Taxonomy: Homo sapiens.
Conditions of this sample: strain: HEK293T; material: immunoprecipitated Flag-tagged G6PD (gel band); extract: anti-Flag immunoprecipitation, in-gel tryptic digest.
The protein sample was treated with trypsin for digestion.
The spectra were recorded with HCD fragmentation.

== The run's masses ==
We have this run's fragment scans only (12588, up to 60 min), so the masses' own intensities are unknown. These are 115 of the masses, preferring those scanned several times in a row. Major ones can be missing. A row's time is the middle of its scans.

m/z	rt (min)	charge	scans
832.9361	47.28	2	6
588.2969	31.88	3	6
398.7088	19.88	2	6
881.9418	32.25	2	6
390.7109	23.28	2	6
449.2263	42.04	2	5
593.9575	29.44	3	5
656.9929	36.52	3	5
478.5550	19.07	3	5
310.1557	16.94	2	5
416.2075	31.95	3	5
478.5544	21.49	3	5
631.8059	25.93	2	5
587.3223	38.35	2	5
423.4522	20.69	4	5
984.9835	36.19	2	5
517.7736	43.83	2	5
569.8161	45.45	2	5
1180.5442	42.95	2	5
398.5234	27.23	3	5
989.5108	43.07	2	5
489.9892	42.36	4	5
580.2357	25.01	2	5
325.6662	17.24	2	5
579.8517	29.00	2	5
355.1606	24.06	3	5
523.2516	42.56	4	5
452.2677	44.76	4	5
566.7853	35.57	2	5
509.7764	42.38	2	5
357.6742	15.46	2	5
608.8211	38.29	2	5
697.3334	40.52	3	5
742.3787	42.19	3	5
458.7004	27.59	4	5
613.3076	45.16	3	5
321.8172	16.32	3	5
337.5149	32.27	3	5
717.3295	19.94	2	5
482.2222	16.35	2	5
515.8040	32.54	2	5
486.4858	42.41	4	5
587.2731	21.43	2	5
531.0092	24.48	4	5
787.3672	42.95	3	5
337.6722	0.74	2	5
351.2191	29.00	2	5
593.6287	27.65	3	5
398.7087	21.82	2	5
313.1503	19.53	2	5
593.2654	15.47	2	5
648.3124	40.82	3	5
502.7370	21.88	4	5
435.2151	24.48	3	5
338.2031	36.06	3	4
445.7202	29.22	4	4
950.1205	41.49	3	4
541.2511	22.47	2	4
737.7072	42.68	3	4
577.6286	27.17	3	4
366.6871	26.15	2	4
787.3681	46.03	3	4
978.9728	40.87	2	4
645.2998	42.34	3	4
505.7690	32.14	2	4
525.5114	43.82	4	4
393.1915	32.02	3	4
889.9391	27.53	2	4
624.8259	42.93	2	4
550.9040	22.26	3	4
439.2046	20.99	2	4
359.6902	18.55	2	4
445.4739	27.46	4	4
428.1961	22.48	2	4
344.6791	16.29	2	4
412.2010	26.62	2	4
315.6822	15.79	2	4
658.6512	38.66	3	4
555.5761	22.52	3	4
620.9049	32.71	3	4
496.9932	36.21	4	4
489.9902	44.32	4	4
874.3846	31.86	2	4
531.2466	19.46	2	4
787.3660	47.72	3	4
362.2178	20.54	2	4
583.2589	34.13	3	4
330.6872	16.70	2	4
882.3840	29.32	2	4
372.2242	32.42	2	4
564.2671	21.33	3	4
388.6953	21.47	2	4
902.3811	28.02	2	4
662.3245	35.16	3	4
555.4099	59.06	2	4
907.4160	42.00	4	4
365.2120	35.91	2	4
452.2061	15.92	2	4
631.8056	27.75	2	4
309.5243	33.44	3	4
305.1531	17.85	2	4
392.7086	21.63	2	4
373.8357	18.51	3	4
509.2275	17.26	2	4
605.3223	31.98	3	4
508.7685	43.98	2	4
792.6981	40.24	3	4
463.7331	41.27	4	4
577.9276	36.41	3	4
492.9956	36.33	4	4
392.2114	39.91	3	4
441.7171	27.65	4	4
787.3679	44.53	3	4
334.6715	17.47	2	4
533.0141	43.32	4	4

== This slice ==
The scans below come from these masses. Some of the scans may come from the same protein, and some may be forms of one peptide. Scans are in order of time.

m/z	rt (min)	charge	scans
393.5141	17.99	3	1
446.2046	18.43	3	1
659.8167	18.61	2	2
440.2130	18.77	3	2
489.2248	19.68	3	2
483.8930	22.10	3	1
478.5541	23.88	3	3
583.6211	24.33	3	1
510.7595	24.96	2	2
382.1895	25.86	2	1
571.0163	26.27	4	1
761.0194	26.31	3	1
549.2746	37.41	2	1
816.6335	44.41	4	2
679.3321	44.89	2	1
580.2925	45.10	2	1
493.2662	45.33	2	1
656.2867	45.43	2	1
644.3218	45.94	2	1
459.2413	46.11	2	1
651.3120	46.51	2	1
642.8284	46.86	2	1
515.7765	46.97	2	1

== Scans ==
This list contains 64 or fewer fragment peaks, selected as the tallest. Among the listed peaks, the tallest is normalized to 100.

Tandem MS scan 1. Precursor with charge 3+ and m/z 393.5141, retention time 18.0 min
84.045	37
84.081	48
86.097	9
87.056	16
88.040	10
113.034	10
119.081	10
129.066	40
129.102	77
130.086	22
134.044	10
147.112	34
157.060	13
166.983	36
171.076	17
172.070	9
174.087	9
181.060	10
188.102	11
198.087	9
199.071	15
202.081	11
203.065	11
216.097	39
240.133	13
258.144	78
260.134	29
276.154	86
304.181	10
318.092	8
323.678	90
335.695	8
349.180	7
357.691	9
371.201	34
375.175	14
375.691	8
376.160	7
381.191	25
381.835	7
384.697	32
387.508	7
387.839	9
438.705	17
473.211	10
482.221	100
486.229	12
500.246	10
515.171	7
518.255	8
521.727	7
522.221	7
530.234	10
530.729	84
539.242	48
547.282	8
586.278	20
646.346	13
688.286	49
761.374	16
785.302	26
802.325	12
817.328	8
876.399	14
Proposed peptides:
1. TNSDDVRDEK, confident
Explained peaks:
* 84.045 = imm. E-18
* 84.081 = imm. K-17
* 87.056 = imm. N
* 88.040 = imm. D
* 129.102 = y1-18
* 130.086 = y1-17
* 147.112 = y1
* 174.087 = internal NS-28
* 188.102 = a2
* 198.087 = b2-18
* 199.071 = b2-17
* 202.081 = internal NS
* 203.065 = internal SD
* 216.097 = b2
* 258.144 = y2-18
* 276.154 = y2
* 318.092 = internal SDD
* 323.678 = y5^2
* 371.201 = internal DVR
* 381.191 = y6^2
* 387.508 = p-18^3
* 387.839 = p-17^3
* 438.705 = y7^2
* 473.211 = y8-18^2
* 482.221 = y8^2
* 486.229 = internal DDVR
* 500.246 = internal VRDE
* 515.171 = b5-18
* 530.234 = y9-18^2
* 530.729 = y9-17^2
* 539.242 = y9^2
* 547.282 = y4
* 646.346 = y5
* 761.374 = y6
* 876.399 = y7

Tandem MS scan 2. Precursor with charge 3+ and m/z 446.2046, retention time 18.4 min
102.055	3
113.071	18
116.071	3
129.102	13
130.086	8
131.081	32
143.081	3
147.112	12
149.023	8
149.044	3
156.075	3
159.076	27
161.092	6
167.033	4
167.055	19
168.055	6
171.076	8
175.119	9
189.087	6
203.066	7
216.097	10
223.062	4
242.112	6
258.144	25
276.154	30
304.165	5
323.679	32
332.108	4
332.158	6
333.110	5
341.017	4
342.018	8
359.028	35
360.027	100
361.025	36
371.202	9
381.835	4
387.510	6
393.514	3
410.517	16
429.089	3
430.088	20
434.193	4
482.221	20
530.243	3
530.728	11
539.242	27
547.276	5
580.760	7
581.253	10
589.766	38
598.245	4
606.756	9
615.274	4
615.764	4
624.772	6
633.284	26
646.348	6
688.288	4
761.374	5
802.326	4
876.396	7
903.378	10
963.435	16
Compared with scan 1, this peptide measures about 158.07 Da heavier. The peaks in common include that scan's y2, y4, y5, y5^2, y6, y7, y8^2 and y9^2.
Proposed peptides:
1. ASTNSDDVRDEK, confident
Explained peaks:
* 102.055 = imm. E
* 129.102 = y1-18
* 130.086 = y1-17
* 131.081 = a2
* 147.112 = y1
* 159.076 = b2
* 161.092 = internal ST-28
* 171.076 = internal ST-18
* 189.087 = internal ST
* 203.066 = internal SD
* 216.097 = internal TN
* 242.112 = b3-18
* 258.144 = y2-18
* 276.154 = y2
* 323.679 = y5^2
* 371.202 = internal DVR
* 393.514 = y10^3
* 482.221 = y8^2
* 530.728 = y9-17^2
* 539.242 = y9^2
* 547.276 = y4
* 580.760 = y10-18^2
* 581.253 = y10-17^2
* 589.766 = y10^2
* 624.772 = y11-17^2
* 633.284 = y11^2
* 646.348 = y5
* 761.374 = y6
* 876.396 = y7
* 963.435 = y8

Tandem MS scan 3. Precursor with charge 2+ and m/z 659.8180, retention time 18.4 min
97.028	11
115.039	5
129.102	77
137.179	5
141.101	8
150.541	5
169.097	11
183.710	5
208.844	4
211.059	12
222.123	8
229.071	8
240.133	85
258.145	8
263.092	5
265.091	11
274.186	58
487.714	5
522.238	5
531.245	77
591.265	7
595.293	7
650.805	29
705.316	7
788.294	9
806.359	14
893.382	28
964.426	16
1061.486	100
Proposed peptides:
1. EKPASTNSDDVR, confident
Explained peaks:
* 141.101 = internal PA-28
* 169.097 = internal PA
* 240.133 = b2-18
* 258.145 = b2
* 274.186 = y2
* 522.238 = y10-18^2
* 531.245 = y10^2
* 591.265 = y5
* 595.293 = y11^2
* 650.805 = p-18^2
* 705.316 = y6
* 806.359 = y7
* 893.382 = y8
* 964.426 = y9
* 1061.486 = y10

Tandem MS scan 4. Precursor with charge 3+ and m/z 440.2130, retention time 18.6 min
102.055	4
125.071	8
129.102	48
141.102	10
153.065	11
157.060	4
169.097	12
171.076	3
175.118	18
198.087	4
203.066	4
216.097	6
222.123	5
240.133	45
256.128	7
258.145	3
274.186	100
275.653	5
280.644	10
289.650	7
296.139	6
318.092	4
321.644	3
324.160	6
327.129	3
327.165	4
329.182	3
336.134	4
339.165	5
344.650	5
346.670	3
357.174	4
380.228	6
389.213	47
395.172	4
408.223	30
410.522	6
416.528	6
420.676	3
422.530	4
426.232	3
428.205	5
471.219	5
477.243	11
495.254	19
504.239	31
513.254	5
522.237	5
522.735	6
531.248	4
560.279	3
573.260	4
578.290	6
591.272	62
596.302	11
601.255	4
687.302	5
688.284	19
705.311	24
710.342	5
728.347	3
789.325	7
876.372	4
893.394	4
The same neutral mass as scan 3, at another charge and at about the same time. Shared peaks include that scan's b2, y2, y5, y6, y8 and y10^2.
Proposed peptides:
1. EKPASTNSDDVR, confident
Explained peaks:
* 102.055 = a1
* 169.097 = b3-18^2
* 175.118 = y1
* 198.087 = internal TN-18
* 203.066 = internal SD
* 216.097 = internal TN
* 240.133 = b2-18
* 256.128 = internal PAS
* 258.145 = b2
* 274.186 = y2
* 296.139 = y5^2
* 318.092 = internal SDD
* 344.650 = y6-17^2
* 357.174 = internal PAST
* 389.213 = y3
* 395.172 = y7-17^2
* 408.223 = b4-18
* 426.232 = b4
* 471.219 = internal PASTN
* 495.254 = b5-18
* 504.239 = y4
* 522.237 = y10-18^2
* 522.735 = y10-17^2
* 531.248 = y10^2
* 573.260 = y5-18
* 591.272 = y5
* 596.302 = b6-18
* 687.302 = y6-18
* 688.284 = y6-17
* 705.311 = y6
* 710.342 = b7-18
* 876.372 = y8-17
* 893.394 = y8

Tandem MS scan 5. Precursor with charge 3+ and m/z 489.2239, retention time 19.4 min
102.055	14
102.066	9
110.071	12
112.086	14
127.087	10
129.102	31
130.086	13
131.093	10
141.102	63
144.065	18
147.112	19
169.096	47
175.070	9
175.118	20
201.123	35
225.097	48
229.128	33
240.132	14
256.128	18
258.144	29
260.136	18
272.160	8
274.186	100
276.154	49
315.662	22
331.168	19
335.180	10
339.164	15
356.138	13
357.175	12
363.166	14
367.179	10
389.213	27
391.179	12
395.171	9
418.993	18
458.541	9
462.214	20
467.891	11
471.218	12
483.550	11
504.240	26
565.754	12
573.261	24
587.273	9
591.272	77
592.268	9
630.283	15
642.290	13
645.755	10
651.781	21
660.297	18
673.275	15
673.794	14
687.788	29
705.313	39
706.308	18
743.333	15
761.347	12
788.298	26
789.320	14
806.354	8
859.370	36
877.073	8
Relative to scan 3, the neutral mass is about 147.03 Da heavier. Recurring here: that scan's y2, y5, y6 and y7.
Proposed peptides:
1. M[Oxidation]EKPASTNSDDVR, leaning
2. MEKP[Oxidation]ASTNSDDVR, doubtful
Positional isomers that this scan does not fully resolve.
Explained peaks for the leading candidate:
* 102.055 = imm. E
* 112.086 = imm. R-17
* 175.118 = y1
* 256.128 = internal PAS
* 274.186 = y2
* 357.175 = internal PAST
* 389.213 = y3
* 395.171 = y7-17^2
* 467.891 = p-64^3
* 471.218 = internal PASTN
* 483.550 = p-17^3
* 504.240 = y4
* 591.272 = y5
* 642.290 = b6-18
* 660.297 = b6
* 705.313 = y6
* 743.333 = b7-18
* 761.347 = b7
* 806.354 = y7

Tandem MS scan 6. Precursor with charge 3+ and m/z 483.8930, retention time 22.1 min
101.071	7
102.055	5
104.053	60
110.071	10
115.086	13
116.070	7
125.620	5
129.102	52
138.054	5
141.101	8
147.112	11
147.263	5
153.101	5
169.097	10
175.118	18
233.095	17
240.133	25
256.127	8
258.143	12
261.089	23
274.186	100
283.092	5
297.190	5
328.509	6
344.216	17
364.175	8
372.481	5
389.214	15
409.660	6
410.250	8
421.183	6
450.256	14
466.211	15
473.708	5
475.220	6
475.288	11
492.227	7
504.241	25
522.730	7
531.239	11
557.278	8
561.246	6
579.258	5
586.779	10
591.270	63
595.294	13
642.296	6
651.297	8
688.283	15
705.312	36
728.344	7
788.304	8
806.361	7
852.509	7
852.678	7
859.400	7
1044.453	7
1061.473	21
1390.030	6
Against scan 3, the neutral mass is about 131.04 Da heavier. Recurring here: scan 3's y2, y5, y6, y7 and y11^2.
Proposed peptides:
1. MEKPASTNSDDVR, confident
Explained peaks:
* 102.055 = imm. E
* 104.053 = imm. M
* 141.101 = internal PA-28
* 169.097 = internal PA
* 175.118 = y1
* 233.095 = a2
* 240.133 = internal EK-18
* 256.127 = internal PAS
* 258.143 = internal EK
* 261.089 = b2
* 274.186 = y2
* 297.190 = internal KPA
* 364.175 = b7-18^2
* 389.214 = y3
* 473.708 = y9-18^2
* 504.241 = y4
* 522.730 = y10-17^2
* 531.239 = b10^2
* 557.278 = b5
* 586.779 = y11-17^2
* 591.270 = y5
* 595.294 = y11^2
* 651.297 = y12-17^2
* 688.283 = y6-17
* 705.312 = y6
* 806.361 = y7
* 859.400 = b8
* 1044.453 = y10-17
* 1061.473 = b10

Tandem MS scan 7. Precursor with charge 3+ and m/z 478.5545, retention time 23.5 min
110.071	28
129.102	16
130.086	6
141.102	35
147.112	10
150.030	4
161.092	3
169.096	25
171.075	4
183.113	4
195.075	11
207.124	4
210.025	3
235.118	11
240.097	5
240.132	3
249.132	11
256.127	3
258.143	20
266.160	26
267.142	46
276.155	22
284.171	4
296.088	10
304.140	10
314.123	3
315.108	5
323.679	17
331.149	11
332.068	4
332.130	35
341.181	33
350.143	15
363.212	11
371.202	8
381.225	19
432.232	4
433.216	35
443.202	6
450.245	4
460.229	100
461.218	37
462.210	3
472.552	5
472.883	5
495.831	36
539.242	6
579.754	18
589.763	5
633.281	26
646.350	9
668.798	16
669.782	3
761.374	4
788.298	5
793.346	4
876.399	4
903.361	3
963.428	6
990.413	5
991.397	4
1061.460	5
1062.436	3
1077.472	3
Relative to scan 2, the neutral mass is about 97.05 Da heavier. The peaks in common include scan 2's y5, y5^2, y6, y7, y8, y9^2, y10^2 and y11^2. Shifted by that mass: scan 2's b2 to 256.127 (b3 here).
Proposed peptides:
1. PASTNSDDVRDEK, confident
Explained peaks:
* 129.102 = y1-18
* 130.086 = y1-17
* 141.102 = a2
* 147.112 = y1
* 169.096 = b2
* 256.127 = b3
* 258.143 = y2-18
* 276.155 = y2
* 323.679 = y5^2
* 371.202 = internal DVR
* 472.552 = p-18^3
* 472.883 = p-17^3
* 539.242 = y9^2
* 579.754 = b11^2
* 589.763 = y10^2
* 633.281 = y11^2
* 646.350 = y5
* 668.798 = y12^2
* 761.374 = y6
* 788.298 = b8
* 876.399 = y7
* 963.428 = y8
* 1077.472 = y9

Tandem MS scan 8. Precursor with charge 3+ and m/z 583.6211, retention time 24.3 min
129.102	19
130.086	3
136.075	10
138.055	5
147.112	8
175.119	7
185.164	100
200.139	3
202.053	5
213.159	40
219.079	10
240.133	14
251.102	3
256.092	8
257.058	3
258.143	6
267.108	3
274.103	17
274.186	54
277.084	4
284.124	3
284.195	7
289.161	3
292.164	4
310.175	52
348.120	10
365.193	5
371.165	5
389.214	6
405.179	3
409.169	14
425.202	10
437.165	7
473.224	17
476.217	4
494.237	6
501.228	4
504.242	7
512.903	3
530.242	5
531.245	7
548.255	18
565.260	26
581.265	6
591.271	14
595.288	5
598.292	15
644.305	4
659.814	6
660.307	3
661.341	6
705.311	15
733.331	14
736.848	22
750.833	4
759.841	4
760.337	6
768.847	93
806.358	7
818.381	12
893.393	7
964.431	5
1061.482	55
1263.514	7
Compared with scan 6, the neutral mass is about 299.18 Da heavier. Shared peaks include that scan's y1, y2, y3, y4, y5, y6, y7 and y11^2.
Proposed peptides:
1. LVAM[Oxidation]EKPASTNSDDVR, confident
Explained peaks:
* 175.119 = y1
* 185.164 = a2
* 213.159 = b2
* 219.079 = internal AM[Oxidation]
* 240.133 = internal EK-18
* 258.143 = internal EK
* 274.186 = y2
* 277.084 = internal M[Oxidation]E
* 284.195 = b3
* 348.120 = internal AM[Oxidation]E
* 389.214 = y3
* 405.179 = internal M[Oxidation]EK
* 476.217 = internal AM[Oxidation]EK
* 504.242 = y4
* 512.903 = y14^3
* 531.245 = y10^2
* 591.271 = y5
* 595.288 = y11^2
* 659.814 = y12^2
* 705.311 = y6
* 733.331 = y13^2
* 736.848 = y14-64^2
* 759.841 = y14-18^2
* 760.337 = y14-17^2
* 768.847 = y14^2
* 806.358 = y7
* 818.381 = y15^2
* 893.393 = y8
* 964.431 = y9
* 1061.482 = y10

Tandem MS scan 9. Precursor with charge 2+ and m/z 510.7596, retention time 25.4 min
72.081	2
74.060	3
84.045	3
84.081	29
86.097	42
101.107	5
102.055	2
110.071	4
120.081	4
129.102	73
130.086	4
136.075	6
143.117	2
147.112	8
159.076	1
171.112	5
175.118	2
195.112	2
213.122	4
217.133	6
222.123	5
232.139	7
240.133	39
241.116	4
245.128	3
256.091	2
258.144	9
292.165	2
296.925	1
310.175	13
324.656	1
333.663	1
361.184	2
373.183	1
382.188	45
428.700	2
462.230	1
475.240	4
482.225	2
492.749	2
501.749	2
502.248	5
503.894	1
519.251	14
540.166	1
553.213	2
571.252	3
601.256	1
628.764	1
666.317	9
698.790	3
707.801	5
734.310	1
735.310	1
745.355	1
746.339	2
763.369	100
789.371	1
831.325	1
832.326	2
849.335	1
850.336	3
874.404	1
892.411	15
Proposed peptides:
1. KEPFGTEGR, confident
Explained peaks:
* 74.060 = imm. T
* 84.045 = imm. E-18
* 84.081 = imm. K-17
* 101.107 = a1
* 102.055 = imm. E
* 120.081 = imm. F
* 159.076 = internal GT
* 175.118 = y1
* 217.133 = internal PF-28
* 232.139 = y2
* 240.133 = b2-18
* 241.116 = b2-17
* 245.128 = internal PF
* 258.144 = b2
* 324.656 = y6-18^2
* 333.663 = y6^2
* 361.184 = y3
* 373.183 = y7-18^2
* 382.188 = y7^2
* 462.230 = y4
* 501.749 = p-18^2
* 502.248 = p-17^2
* 519.251 = y5
* 666.317 = y6
* 745.355 = y7-18
* 746.339 = y7-17
* 763.369 = y7
* 789.371 = b7
* 874.404 = y8-18
* 892.411 = y8

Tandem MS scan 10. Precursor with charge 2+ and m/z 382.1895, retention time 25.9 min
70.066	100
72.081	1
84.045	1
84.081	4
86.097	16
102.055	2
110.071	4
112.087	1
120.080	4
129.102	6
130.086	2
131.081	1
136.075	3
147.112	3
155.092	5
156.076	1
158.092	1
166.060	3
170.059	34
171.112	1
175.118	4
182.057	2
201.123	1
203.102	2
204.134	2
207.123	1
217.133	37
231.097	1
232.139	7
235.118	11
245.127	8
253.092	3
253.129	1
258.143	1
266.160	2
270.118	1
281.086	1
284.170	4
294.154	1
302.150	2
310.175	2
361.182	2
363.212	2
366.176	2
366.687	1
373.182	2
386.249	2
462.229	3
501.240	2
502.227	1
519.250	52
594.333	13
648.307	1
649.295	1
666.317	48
Compared with scan 9, this peptide measures about 257.14 Da lighter. The peaks in common include scan 9's y1, y2, y3, y4, y5 and y6.
Proposed peptides:
1. PFGTEGR, confident
Explained peaks:
* 70.066 = imm. P
* 84.045 = imm. E-18
* 102.055 = imm. E
* 112.087 = imm. R-17
* 120.080 = imm. F
* 158.092 = y1-17
* 175.118 = y1
* 203.102 = internal TE-28
* 217.133 = a2
* 231.097 = internal TE
* 232.139 = y2
* 245.127 = b2
* 302.150 = b3
* 361.182 = y3
* 373.182 = p-18^2
* 462.229 = y4
* 501.240 = y5-18
* 502.227 = y5-17
* 519.250 = y5
* 648.307 = y6-18
* 649.295 = y6-17
* 666.317 = y6

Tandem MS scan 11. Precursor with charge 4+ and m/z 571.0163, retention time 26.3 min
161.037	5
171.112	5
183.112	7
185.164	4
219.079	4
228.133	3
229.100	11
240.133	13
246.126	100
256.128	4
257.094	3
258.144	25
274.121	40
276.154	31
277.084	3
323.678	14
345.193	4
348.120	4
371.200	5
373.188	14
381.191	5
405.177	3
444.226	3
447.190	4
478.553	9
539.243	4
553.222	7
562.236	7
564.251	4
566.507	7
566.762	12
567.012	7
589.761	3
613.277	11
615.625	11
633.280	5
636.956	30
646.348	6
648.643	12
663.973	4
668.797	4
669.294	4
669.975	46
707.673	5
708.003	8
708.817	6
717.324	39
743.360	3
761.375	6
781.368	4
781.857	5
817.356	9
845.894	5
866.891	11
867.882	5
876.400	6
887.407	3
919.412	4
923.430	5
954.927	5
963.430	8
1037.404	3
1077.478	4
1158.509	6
Against scan 7, this peptide measures about 847.39 Da heavier. Shared peaks include that scan's y6, y7, y8, y9, y9^2, y10^2, y11^2 and y12^2.
Proposed peptides:
1. C[Carbamidomethyl]LVAM[Oxidation]EKPASTNSDDVRDEK, confident
Explained peaks:
* 171.112 = internal VA
* 219.079 = internal AM[Oxidation]
* 246.126 = a2
* 256.128 = internal PAS
* 258.144 = y2-18
* 274.121 = b2
* 276.154 = y2
* 277.084 = internal M[Oxidation]E
* 323.678 = y5^2
* 345.193 = a3
* 348.120 = internal AM[Oxidation]E
* 371.200 = internal DVR
* 373.188 = b3
* 381.191 = y6^2
* 405.177 = internal M[Oxidation]EK
* 444.226 = b4
* 447.190 = internal VAM[Oxidation]E
* 478.553 = y13^3
* 539.243 = y9^2
* 566.507 = p-18^4
* 566.762 = p-17^4
* 567.012 = p-17^4 M+1
* 589.761 = y10^2
* 613.277 = y16^3
* 633.280 = y11^2
* 636.956 = y17^3
* 646.348 = y5
* 668.797 = y12^2
* 669.294 = b18^3
* 669.975 = y18^3
* 707.673 = y19^3
* 708.003 = y19^3 M+1
* 708.817 = y13-17^2
* 717.324 = y13^2
* 743.360 = y6-18
* 761.375 = y6
* 781.368 = y14^2
* 845.894 = y15^2
* 867.882 = b16^2
* 876.400 = y7
* 887.407 = y16-64^2
* 919.412 = y16^2
* 954.927 = y17^2
* 963.430 = y8
* 1077.478 = y9

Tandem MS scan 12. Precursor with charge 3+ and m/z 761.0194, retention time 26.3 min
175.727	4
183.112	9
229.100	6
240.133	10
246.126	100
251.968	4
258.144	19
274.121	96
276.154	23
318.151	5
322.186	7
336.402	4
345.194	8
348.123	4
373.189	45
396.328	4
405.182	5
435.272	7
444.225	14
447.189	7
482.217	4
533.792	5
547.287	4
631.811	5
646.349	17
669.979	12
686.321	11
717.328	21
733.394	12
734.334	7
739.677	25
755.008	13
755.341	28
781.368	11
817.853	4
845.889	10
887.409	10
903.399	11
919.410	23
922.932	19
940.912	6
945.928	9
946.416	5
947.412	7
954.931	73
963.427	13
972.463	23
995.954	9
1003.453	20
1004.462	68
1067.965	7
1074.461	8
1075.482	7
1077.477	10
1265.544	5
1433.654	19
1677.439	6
The same neutral mass as scan 11, in a different charge state and at about the same time. Shared peaks include that scan's y8, y9, y13^2, y14^2, y15^2, y16^2, y17^2 and y18^3.
Proposed peptides:
1. C[Carbamidomethyl]LVAM[Oxidation]EKPASTNSDDVRDEK, confident
Explained peaks:
* 246.126 = a2
* 258.144 = y2-18
* 274.121 = b2
* 276.154 = y2
* 345.194 = a3
* 348.123 = internal AM[Oxidation]E
* 373.189 = b3
* 444.225 = b4
* 447.189 = internal VAM[Oxidation]E
* 482.217 = y8^2
* 547.287 = y4
* 646.349 = y5
* 669.979 = y18^3
* 717.328 = y13^2
* 739.677 = p-64^3
* 755.008 = p-18^3
* 755.341 = p-17^3
* 781.368 = y14^2
* 845.889 = y15^2
* 887.409 = y16-64^2
* 919.410 = y16^2
* 922.932 = y17-64^2
* 945.928 = b17^2
* 946.416 = y8-17
* 954.931 = y17^2
* 963.427 = y8
* 972.463 = y18-64^2
* 995.954 = y18-17^2
* 1003.453 = b18^2
* 1004.462 = y18^2
* 1067.965 = b19^2
* 1077.477 = y9
* 1265.544 = y11
* 1433.654 = y13

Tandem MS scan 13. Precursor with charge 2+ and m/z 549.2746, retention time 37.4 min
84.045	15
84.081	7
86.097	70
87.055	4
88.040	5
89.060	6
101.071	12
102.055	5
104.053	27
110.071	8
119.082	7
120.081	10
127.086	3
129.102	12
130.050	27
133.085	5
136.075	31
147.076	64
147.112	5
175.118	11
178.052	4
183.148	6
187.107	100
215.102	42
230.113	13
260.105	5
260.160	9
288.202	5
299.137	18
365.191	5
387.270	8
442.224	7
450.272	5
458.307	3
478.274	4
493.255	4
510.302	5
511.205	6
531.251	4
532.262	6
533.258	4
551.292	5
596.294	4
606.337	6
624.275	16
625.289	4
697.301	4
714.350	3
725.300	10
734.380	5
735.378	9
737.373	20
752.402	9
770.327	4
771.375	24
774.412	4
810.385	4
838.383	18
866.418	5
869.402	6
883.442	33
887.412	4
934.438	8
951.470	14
Proposed peptides:
1. DVMQNHLLQ, confident
Explained peaks:
* 84.045 = imm. Q-17
* 86.097 = imm. L/I
* 87.055 = imm. N
* 88.040 = a1
* 101.071 = imm. Q
* 104.053 = imm. M
* 110.071 = imm. H
* 130.050 = y1-17
* 147.076 = y1
* 187.107 = a2
* 215.102 = b2
* 260.105 = internal MQ
* 260.160 = y2
* 365.191 = internal NHL
* 442.224 = y7^2
* 478.274 = internal NHLL
* 510.302 = y4
* 511.205 = internal MQNH
* 697.301 = a6
* 725.300 = b6
* 735.378 = y6-17
* 752.402 = y6
* 810.385 = a7
* 838.383 = b7
* 866.418 = y7-17
* 883.442 = y7
* 934.438 = b8-17
* 951.470 = b8

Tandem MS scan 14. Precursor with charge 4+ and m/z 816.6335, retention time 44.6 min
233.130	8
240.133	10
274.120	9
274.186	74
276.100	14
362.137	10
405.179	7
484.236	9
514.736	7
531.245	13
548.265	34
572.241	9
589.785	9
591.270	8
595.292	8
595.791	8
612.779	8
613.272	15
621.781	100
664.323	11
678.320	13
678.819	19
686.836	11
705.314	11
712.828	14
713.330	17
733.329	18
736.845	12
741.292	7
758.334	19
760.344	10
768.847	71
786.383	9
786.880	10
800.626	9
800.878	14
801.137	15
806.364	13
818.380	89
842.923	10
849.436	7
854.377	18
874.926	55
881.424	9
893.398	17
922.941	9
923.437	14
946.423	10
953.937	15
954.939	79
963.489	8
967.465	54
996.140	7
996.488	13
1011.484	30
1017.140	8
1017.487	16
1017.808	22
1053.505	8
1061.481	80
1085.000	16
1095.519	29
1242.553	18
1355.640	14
Proposed peptides:
1. DVM[Dioxidation]QNHLLQMLC[Carbamidomethyl]LVAM[Oxidation]EKPASTNSDDVR, tentative
2. DVMQNHLLQM[Dioxidation]LC[Carbamidomethyl]LVAM[Oxidation]EKPASTNSDDVR, tentative
Positional isomers that this scan does not fully resolve.
Explained peaks for the leading candidate:
* 274.120 = internal LC[Carbamidomethyl]
* 274.186 = y2
* 405.179 = internal M[Oxidation]EK
* 531.245 = y10^2
* 591.270 = y5
* 595.292 = y11^2
* 595.791 = y11^2 M+1
* 612.779 = b10-18^2
* 613.272 = b10-17^2
* 621.781 = b10^2
* 678.320 = b11^2
* 678.819 = b11^2 M+1
* 705.314 = y6
* 733.329 = y13^2
* 736.845 = y14-64^2
* 758.334 = b12^2
* 768.847 = y14^2
* 786.383 = y15-64^2
* 786.880 = y15-64^2 M+1
* 800.626 = p-64^4
* 800.878 = p-64^4 M+1
* 806.364 = y7
* 818.380 = y15^2
* 842.923 = y16-64^2
* 874.926 = y16^2
* 893.398 = y8
* 922.941 = y17-64^2
* 923.437 = y17-64^2 M+1
* 946.423 = y9-18
* 954.939 = y17^2
* 1011.484 = y18^2
* 1017.140 = y26^3
* 1061.481 = y10
* 1242.553 = b10
* 1355.640 = b11

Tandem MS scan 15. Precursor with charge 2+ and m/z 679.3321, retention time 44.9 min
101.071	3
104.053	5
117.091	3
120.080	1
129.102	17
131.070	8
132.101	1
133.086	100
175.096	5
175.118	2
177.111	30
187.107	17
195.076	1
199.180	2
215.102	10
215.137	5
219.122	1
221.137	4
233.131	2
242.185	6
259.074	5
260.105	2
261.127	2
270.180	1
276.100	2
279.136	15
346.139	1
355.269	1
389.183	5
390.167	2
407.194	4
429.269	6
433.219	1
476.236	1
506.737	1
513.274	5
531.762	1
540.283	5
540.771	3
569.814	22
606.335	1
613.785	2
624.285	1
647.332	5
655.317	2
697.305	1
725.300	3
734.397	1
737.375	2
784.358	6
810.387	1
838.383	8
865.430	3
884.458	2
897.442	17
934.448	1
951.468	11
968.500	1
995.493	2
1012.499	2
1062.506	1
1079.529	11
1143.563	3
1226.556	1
Relative to scan 13, the neutral mass is about 260.12 Da heavier. Shared peaks include that scan's b2, b6, b7 and b8. Moved by the same mass: that scan's y1 to 407.194 (y3 here), y7 to 1143.563 (y9 here).
Proposed peptides:
1. DVMQNHLLQM[Oxidation]L, confident
Explained peaks:
* 101.071 = imm. Q
* 104.053 = imm. M
* 132.101 = y1
* 187.107 = a2
* 215.102 = b2
* 215.137 = y2-64
* 261.127 = y2-18
* 279.136 = y2
* 346.139 = b3
* 389.183 = y3-18
* 390.167 = y3-17
* 407.194 = y3
* 476.236 = b8^2
* 613.785 = b10^2
* 647.332 = p-64^2
* 697.305 = a6
* 725.300 = b6
* 810.387 = a7
* 838.383 = b7
* 884.458 = y7
* 934.448 = b8-17
* 951.468 = b8
* 995.493 = y8-17
* 1062.506 = b9-17
* 1079.529 = b9
* 1143.563 = y9
* 1226.556 = b10

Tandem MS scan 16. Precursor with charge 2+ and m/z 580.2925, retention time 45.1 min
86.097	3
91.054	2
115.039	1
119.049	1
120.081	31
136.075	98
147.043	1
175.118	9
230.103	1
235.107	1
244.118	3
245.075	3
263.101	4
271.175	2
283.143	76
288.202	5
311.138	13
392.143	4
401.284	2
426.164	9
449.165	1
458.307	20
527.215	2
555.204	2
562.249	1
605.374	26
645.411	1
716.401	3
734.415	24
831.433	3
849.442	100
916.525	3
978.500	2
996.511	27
Proposed peptides:
1. YFDEFGIIR, confident
Explained peaks:
* 86.097 = imm. L/I
* 120.081 = imm. F
* 136.075 = imm. Y
* 175.118 = y1
* 235.107 = internal FD-28
* 245.075 = internal DE
* 263.101 = internal FD
* 271.175 = y2-17
* 283.143 = a2
* 288.202 = y2
* 311.138 = b2
* 392.143 = internal FDE
* 401.284 = y3
* 426.164 = b3
* 449.165 = internal DEFG
* 458.307 = y4
* 527.215 = a4
* 555.204 = b4
* 605.374 = y5
* 716.401 = y6-18
* 734.415 = y6
* 831.433 = y7-18
* 849.442 = y7
* 978.500 = y8-18
* 996.511 = y8

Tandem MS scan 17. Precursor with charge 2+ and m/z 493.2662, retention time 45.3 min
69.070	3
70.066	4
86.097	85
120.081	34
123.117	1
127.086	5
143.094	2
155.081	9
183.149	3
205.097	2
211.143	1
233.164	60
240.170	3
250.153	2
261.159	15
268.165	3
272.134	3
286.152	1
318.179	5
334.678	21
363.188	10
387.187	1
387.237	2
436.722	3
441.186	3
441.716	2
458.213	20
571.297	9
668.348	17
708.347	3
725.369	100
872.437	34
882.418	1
Proposed peptides:
1. IFGPIWN[Ammonia-loss]R, leaning
Explained peaks:
* 70.066 = imm. P
* 86.097 = imm. L/I
* 120.081 = imm. F
* 127.086 = internal GP-28
* 155.081 = internal GP
* 183.149 = internal PI-28
* 205.097 = internal FG
* 211.143 = internal PI
* 233.164 = a2
* 261.159 = b2
* 268.165 = internal GPI
* 272.134 = y2
* 286.152 = y4^2
* 318.179 = b3
* 334.678 = y5^2
* 363.188 = y6^2
* 436.722 = y7^2
* 441.186 = y3-17
* 458.213 = y3
* 571.297 = y4
* 668.348 = y5
* 708.347 = y6-17
* 725.369 = y6
* 872.437 = y7

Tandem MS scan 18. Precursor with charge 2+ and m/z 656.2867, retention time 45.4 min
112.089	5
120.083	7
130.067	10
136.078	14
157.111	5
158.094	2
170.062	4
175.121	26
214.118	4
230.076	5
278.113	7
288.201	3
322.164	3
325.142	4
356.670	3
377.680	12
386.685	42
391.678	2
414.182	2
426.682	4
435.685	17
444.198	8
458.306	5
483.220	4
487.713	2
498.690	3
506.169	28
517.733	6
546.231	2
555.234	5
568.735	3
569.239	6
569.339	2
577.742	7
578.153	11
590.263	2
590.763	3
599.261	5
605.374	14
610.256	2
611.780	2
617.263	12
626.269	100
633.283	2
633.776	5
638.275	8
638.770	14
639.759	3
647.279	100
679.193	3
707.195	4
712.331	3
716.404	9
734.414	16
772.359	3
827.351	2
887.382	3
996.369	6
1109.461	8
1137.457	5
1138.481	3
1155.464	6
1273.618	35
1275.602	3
Compared with scan 16, this peptide measures about 151.99 Da heavier. Shared peaks include scan 16's y1, y2, y4, y5 and y6. Shifted by that mass: that scan's b3 to 578.153 (b5 here), b4 to 707.195 (b6 here).
Proposed peptides:
1. GGYFDEFGIIR with a calcium ion in place of two protons (+37.947 Da); the site is not settled, fairly confident
Explained peaks:
* 120.083 = imm. F
* 136.078 = imm. Y
* 158.094 = y1-17
* 175.121 = y1
* 278.113 = b3
* 288.201 = y2
* 435.685 = y7-17^2
* 444.198 = y7^2
* 458.306 = y4
* 517.733 = y8^2
* 578.153 = b5
* 590.263 = y9-18^2
* 590.763 = y9-18^2 M+1
* 599.261 = y9^2
* 605.374 = y5
* 647.279 = p-18^2
* 707.195 = b6
* 716.404 = y6-18
* 734.414 = y6
* 887.382 = y7
* 1109.461 = a10
* 1137.457 = b10

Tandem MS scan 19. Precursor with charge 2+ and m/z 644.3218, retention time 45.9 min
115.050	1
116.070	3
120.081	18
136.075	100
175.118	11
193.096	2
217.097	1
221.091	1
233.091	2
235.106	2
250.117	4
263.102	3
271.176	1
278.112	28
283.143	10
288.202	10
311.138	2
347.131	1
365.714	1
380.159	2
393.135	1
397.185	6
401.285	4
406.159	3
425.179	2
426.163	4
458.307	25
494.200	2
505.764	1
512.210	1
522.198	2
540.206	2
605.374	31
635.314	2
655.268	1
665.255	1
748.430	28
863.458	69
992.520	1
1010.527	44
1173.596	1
Relative to scan 18, this peptide measures about 23.93 Da lighter. Recurring here: that scan's b3, y1, y2, y4 and y5. Shifted by that mass, divided by the ion's charge: that scan's y7 to 863.458, y8^2 to 505.764.
Proposed peptides:
1. GGYFDE[Methyl]FGIIR, fairly confident
Explained peaks:
* 115.050 = b2
* 120.081 = imm. F
* 136.075 = imm. Y
* 175.118 = y1
* 193.096 = internal GY-28
* 221.091 = internal GY
* 235.106 = internal FD-28
* 250.117 = a3
* 263.102 = internal FD
* 271.176 = y2-17
* 278.112 = b3
* 283.143 = internal YF-28
* 288.202 = y2
* 311.138 = internal YF
* 365.714 = y6-18^2
* 397.185 = a4
* 401.285 = y3
* 406.159 = internal FDE[Methyl]
* 425.179 = b4
* 426.163 = internal YFD
* 458.307 = y4
* 505.764 = y8^2
* 512.210 = a5
* 522.198 = b5-18
* 540.206 = b5
* 605.374 = y5
* 635.314 = p-18^2
* 665.255 = b6-18
* 748.430 = y6
* 863.458 = y7
* 992.520 = y8-18
* 1010.527 = y8
* 1173.596 = y9

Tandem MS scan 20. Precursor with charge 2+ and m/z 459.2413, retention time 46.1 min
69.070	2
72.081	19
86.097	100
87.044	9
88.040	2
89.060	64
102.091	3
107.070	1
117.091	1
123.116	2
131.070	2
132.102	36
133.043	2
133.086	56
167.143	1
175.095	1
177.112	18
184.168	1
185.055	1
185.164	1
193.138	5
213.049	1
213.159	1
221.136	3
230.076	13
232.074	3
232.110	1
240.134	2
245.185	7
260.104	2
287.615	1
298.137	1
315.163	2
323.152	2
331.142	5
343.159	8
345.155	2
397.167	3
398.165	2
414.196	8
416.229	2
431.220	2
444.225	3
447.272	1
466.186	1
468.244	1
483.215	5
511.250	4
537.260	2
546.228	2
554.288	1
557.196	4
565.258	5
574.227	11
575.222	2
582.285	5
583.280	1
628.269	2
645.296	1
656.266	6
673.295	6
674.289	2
Proposed peptides:
1. DNIAC[Carbamidomethyl]VIL, confident
Explained peaks:
* 72.081 = imm. V
* 86.097 = imm. L/I
* 88.040 = a1
* 132.102 = y1
* 133.043 = imm. C(cam)
* 185.164 = internal VI-28
* 213.049 = b2-17
* 213.159 = internal VI
* 230.076 = b2
* 232.074 = internal AC[Carbamidomethyl]
* 232.110 = internal C[Carbamidomethyl]V-28
* 245.185 = y2
* 260.104 = internal C[Carbamidomethyl]V
* 315.163 = a3
* 331.142 = internal AC[Carbamidomethyl]V
* 343.159 = b3
* 345.155 = internal IAC[Carbamidomethyl]
* 397.167 = b4-17
* 414.196 = b4
* 444.225 = internal IAC[Carbamidomethyl]V
* 546.228 = a5
* 557.196 = b5-17
* 574.227 = b5
* 645.296 = a6
* 656.266 = b6-17
* 673.295 = b6

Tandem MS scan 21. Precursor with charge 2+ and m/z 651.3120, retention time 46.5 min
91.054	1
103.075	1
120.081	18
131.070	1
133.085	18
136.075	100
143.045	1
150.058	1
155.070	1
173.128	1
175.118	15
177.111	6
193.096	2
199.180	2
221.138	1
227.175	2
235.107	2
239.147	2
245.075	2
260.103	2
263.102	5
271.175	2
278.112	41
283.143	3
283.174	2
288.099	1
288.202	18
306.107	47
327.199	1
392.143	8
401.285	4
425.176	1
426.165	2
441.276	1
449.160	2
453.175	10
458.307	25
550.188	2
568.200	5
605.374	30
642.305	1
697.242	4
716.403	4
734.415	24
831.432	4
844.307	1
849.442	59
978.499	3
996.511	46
Compared with scan 18, the neutral mass is about 9.95 Da lighter. The peaks in common include that scan's y1, y2, y4, y5 and y6. Moved by the same mass: scan 18's b5 to 568.200, b6 to 697.242.
Proposed peptides:
1. [Formyl]-GGYFDEFGIIR, fairly confident
Explained peaks:
* 120.081 = imm. F
* 136.075 = imm. Y
* 143.045 = b2
* 175.118 = y1
* 199.180 = internal II-28
* 227.175 = internal II
* 235.107 = internal FD-28
* 245.075 = internal DE
* 263.102 = internal FD
* 271.175 = y2-17
* 278.112 = a3
* 288.099 = b3-18
* 288.202 = y2
* 306.107 = b3
* 392.143 = internal FDE
* 401.285 = y3
* 425.176 = a4
* 426.165 = internal YFD
* 441.276 = y4-17
* 453.175 = b4
* 458.307 = y4
* 550.188 = b5-18
* 568.200 = b5
* 605.374 = y5
* 642.305 = p-18^2
* 697.242 = b6
* 716.403 = y6-18
* 734.415 = y6
* 831.432 = y7-18
* 844.307 = b7
* 849.442 = y7
* 978.499 = y8-18
* 996.511 = y8

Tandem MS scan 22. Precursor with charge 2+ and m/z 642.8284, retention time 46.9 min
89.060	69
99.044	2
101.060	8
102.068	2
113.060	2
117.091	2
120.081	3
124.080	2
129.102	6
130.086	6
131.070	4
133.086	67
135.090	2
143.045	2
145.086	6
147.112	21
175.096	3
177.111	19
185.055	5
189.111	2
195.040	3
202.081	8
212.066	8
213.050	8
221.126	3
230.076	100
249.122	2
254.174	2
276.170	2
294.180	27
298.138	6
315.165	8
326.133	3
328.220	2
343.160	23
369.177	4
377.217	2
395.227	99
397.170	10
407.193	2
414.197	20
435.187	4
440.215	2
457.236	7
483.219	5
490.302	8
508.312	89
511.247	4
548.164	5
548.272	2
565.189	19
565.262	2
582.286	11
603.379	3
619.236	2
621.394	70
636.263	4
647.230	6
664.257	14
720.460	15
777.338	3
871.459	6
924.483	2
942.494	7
Relative to scan 20, the neutral mass is about 367.17 Da heavier. The peaks in common include scan 20's b2, b3 and b4.
Proposed peptides:
1. DNIAC[Trioxidation]VILTFK, fairly confident
Explained peaks:
* 120.081 = imm. F
* 129.102 = y1-18
* 130.086 = y1-17
* 147.112 = y1
* 202.081 = a2
* 212.066 = b2-18
* 213.050 = b2-17
* 221.126 = internal TF-28
* 230.076 = b2
* 249.122 = internal TF
* 276.170 = y2-18
* 294.180 = y2
* 315.165 = a3
* 326.133 = b3-17
* 328.220 = internal ILT
* 343.160 = b3
* 377.217 = y3-18
* 395.227 = y3
* 397.170 = b4-17
* 414.197 = b4
* 435.187 = internal IAC[Trioxidation]V
* 490.302 = y4-18
* 508.312 = y4
* 548.164 = b5-17
* 565.189 = b5
* 603.379 = y5-18
* 621.394 = y5
* 636.263 = a6
* 647.230 = b6-17
* 664.257 = b6
* 720.460 = y6
* 777.338 = b7
* 871.459 = y7
* 924.483 = y8-18
* 942.494 = y8

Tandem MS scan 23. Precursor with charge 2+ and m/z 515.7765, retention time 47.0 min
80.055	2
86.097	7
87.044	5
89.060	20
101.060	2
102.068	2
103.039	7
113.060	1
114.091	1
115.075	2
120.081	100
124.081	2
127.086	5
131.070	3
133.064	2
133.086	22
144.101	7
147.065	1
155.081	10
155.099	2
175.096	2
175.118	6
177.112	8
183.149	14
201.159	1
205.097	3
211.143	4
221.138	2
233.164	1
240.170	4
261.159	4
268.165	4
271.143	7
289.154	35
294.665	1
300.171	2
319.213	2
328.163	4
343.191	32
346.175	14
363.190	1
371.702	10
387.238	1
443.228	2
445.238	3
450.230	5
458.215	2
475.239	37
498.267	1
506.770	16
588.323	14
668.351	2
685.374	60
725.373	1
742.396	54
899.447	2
Proposed peptides:
1. [Formyl]-IFGPIWNR, fairly confident
Explained peaks:
* 86.097 = imm. L/I
* 114.091 = a1
* 120.081 = imm. F
* 127.086 = internal GP-28
* 155.081 = internal GP
* 175.118 = y1
* 183.149 = internal PI-28
* 205.097 = internal FG
* 211.143 = internal PI
* 261.159 = a2
* 268.165 = internal GPI
* 271.143 = b2-18
* 289.154 = b2
* 294.665 = y4^2
* 300.171 = internal IW
* 328.163 = b3-18
* 343.191 = y5^2
* 346.175 = b3
* 363.190 = y6-17^2
* 371.702 = y6^2
* 443.228 = b4
* 445.238 = y7^2
* 458.215 = y3-17
* 475.239 = y3
* 506.770 = p-18^2
* 588.323 = y4
* 668.351 = y5-17
* 685.374 = y5
* 725.373 = y6-17
* 742.396 = b6

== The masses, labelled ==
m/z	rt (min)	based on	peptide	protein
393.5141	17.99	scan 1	TNSDDVRDEK	G6PD
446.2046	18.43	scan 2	ASTNSDDVRDEK	G6PD
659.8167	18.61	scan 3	EKPASTNSDDVR	G6PD
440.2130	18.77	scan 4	EKPASTNSDDVR	G6PD
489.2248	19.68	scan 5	M[Oxidation]EKPASTNSDDVR (site uncertain)	G6PD
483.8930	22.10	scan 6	MEKPASTNSDDVR	G6PD
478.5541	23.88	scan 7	PASTNSDDVRDEK	G6PD
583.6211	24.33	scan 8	LVAM[Oxidation]EKPASTNSDDVR	G6PD
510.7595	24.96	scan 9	KEPFGTEGR	G6PD
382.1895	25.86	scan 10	PFGTEGR	G6PD
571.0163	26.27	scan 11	C[Carbamidomethyl]LVAM[Oxidation]EKPASTNSDDVRDEK	G6PD
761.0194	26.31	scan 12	C[Carbamidomethyl]LVAM[Oxidation]EKPASTNSDDVRDEK	G6PD
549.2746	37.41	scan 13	DVMQNHLLQ	G6PD
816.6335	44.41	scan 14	DVM[Dioxidation]QNHLLQMLC[Carbamidomethyl]LVAM[Oxidation]EKPASTNSDDVR (only a guess)	G6PD, if the peptide is right
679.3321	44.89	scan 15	DVMQNHLLQM[Oxidation]L	G6PD
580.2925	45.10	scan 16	YFDEFGIIR	G6PD
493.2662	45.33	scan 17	IFGPIWN[Ammonia-loss]R (uncertain)	G6PD, if the peptide is right
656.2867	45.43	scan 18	GGYFDEFGIIR with a calcium ion in place of two protons (+37.947 Da); the site is not settled	G6PD
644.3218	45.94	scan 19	GGYFDE[Methyl]FGIIR	G6PD
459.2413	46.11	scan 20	DNIAC[Carbamidomethyl]VIL	G6PD
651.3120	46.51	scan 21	[Formyl]-GGYFDEFGIIR	G6PD
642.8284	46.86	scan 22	DNIAC[Trioxidation]VILTFK	G6PD
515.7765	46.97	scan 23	[Formyl]-IFGPIWNR	G6PD

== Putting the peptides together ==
- Scans 1, 2, 3, 4, 5, 6, 7, 8, 9, 10, 11, 12, 13, 15, 16, 18, 19, 20, 21, 22 and 23: 16 peptides of Glucose-6-phosphate 1-dehydrogenase (G6PD, P11413). These scans cover residues 220-288 of its 515 residues. Scans 14 and 17 may belong here too.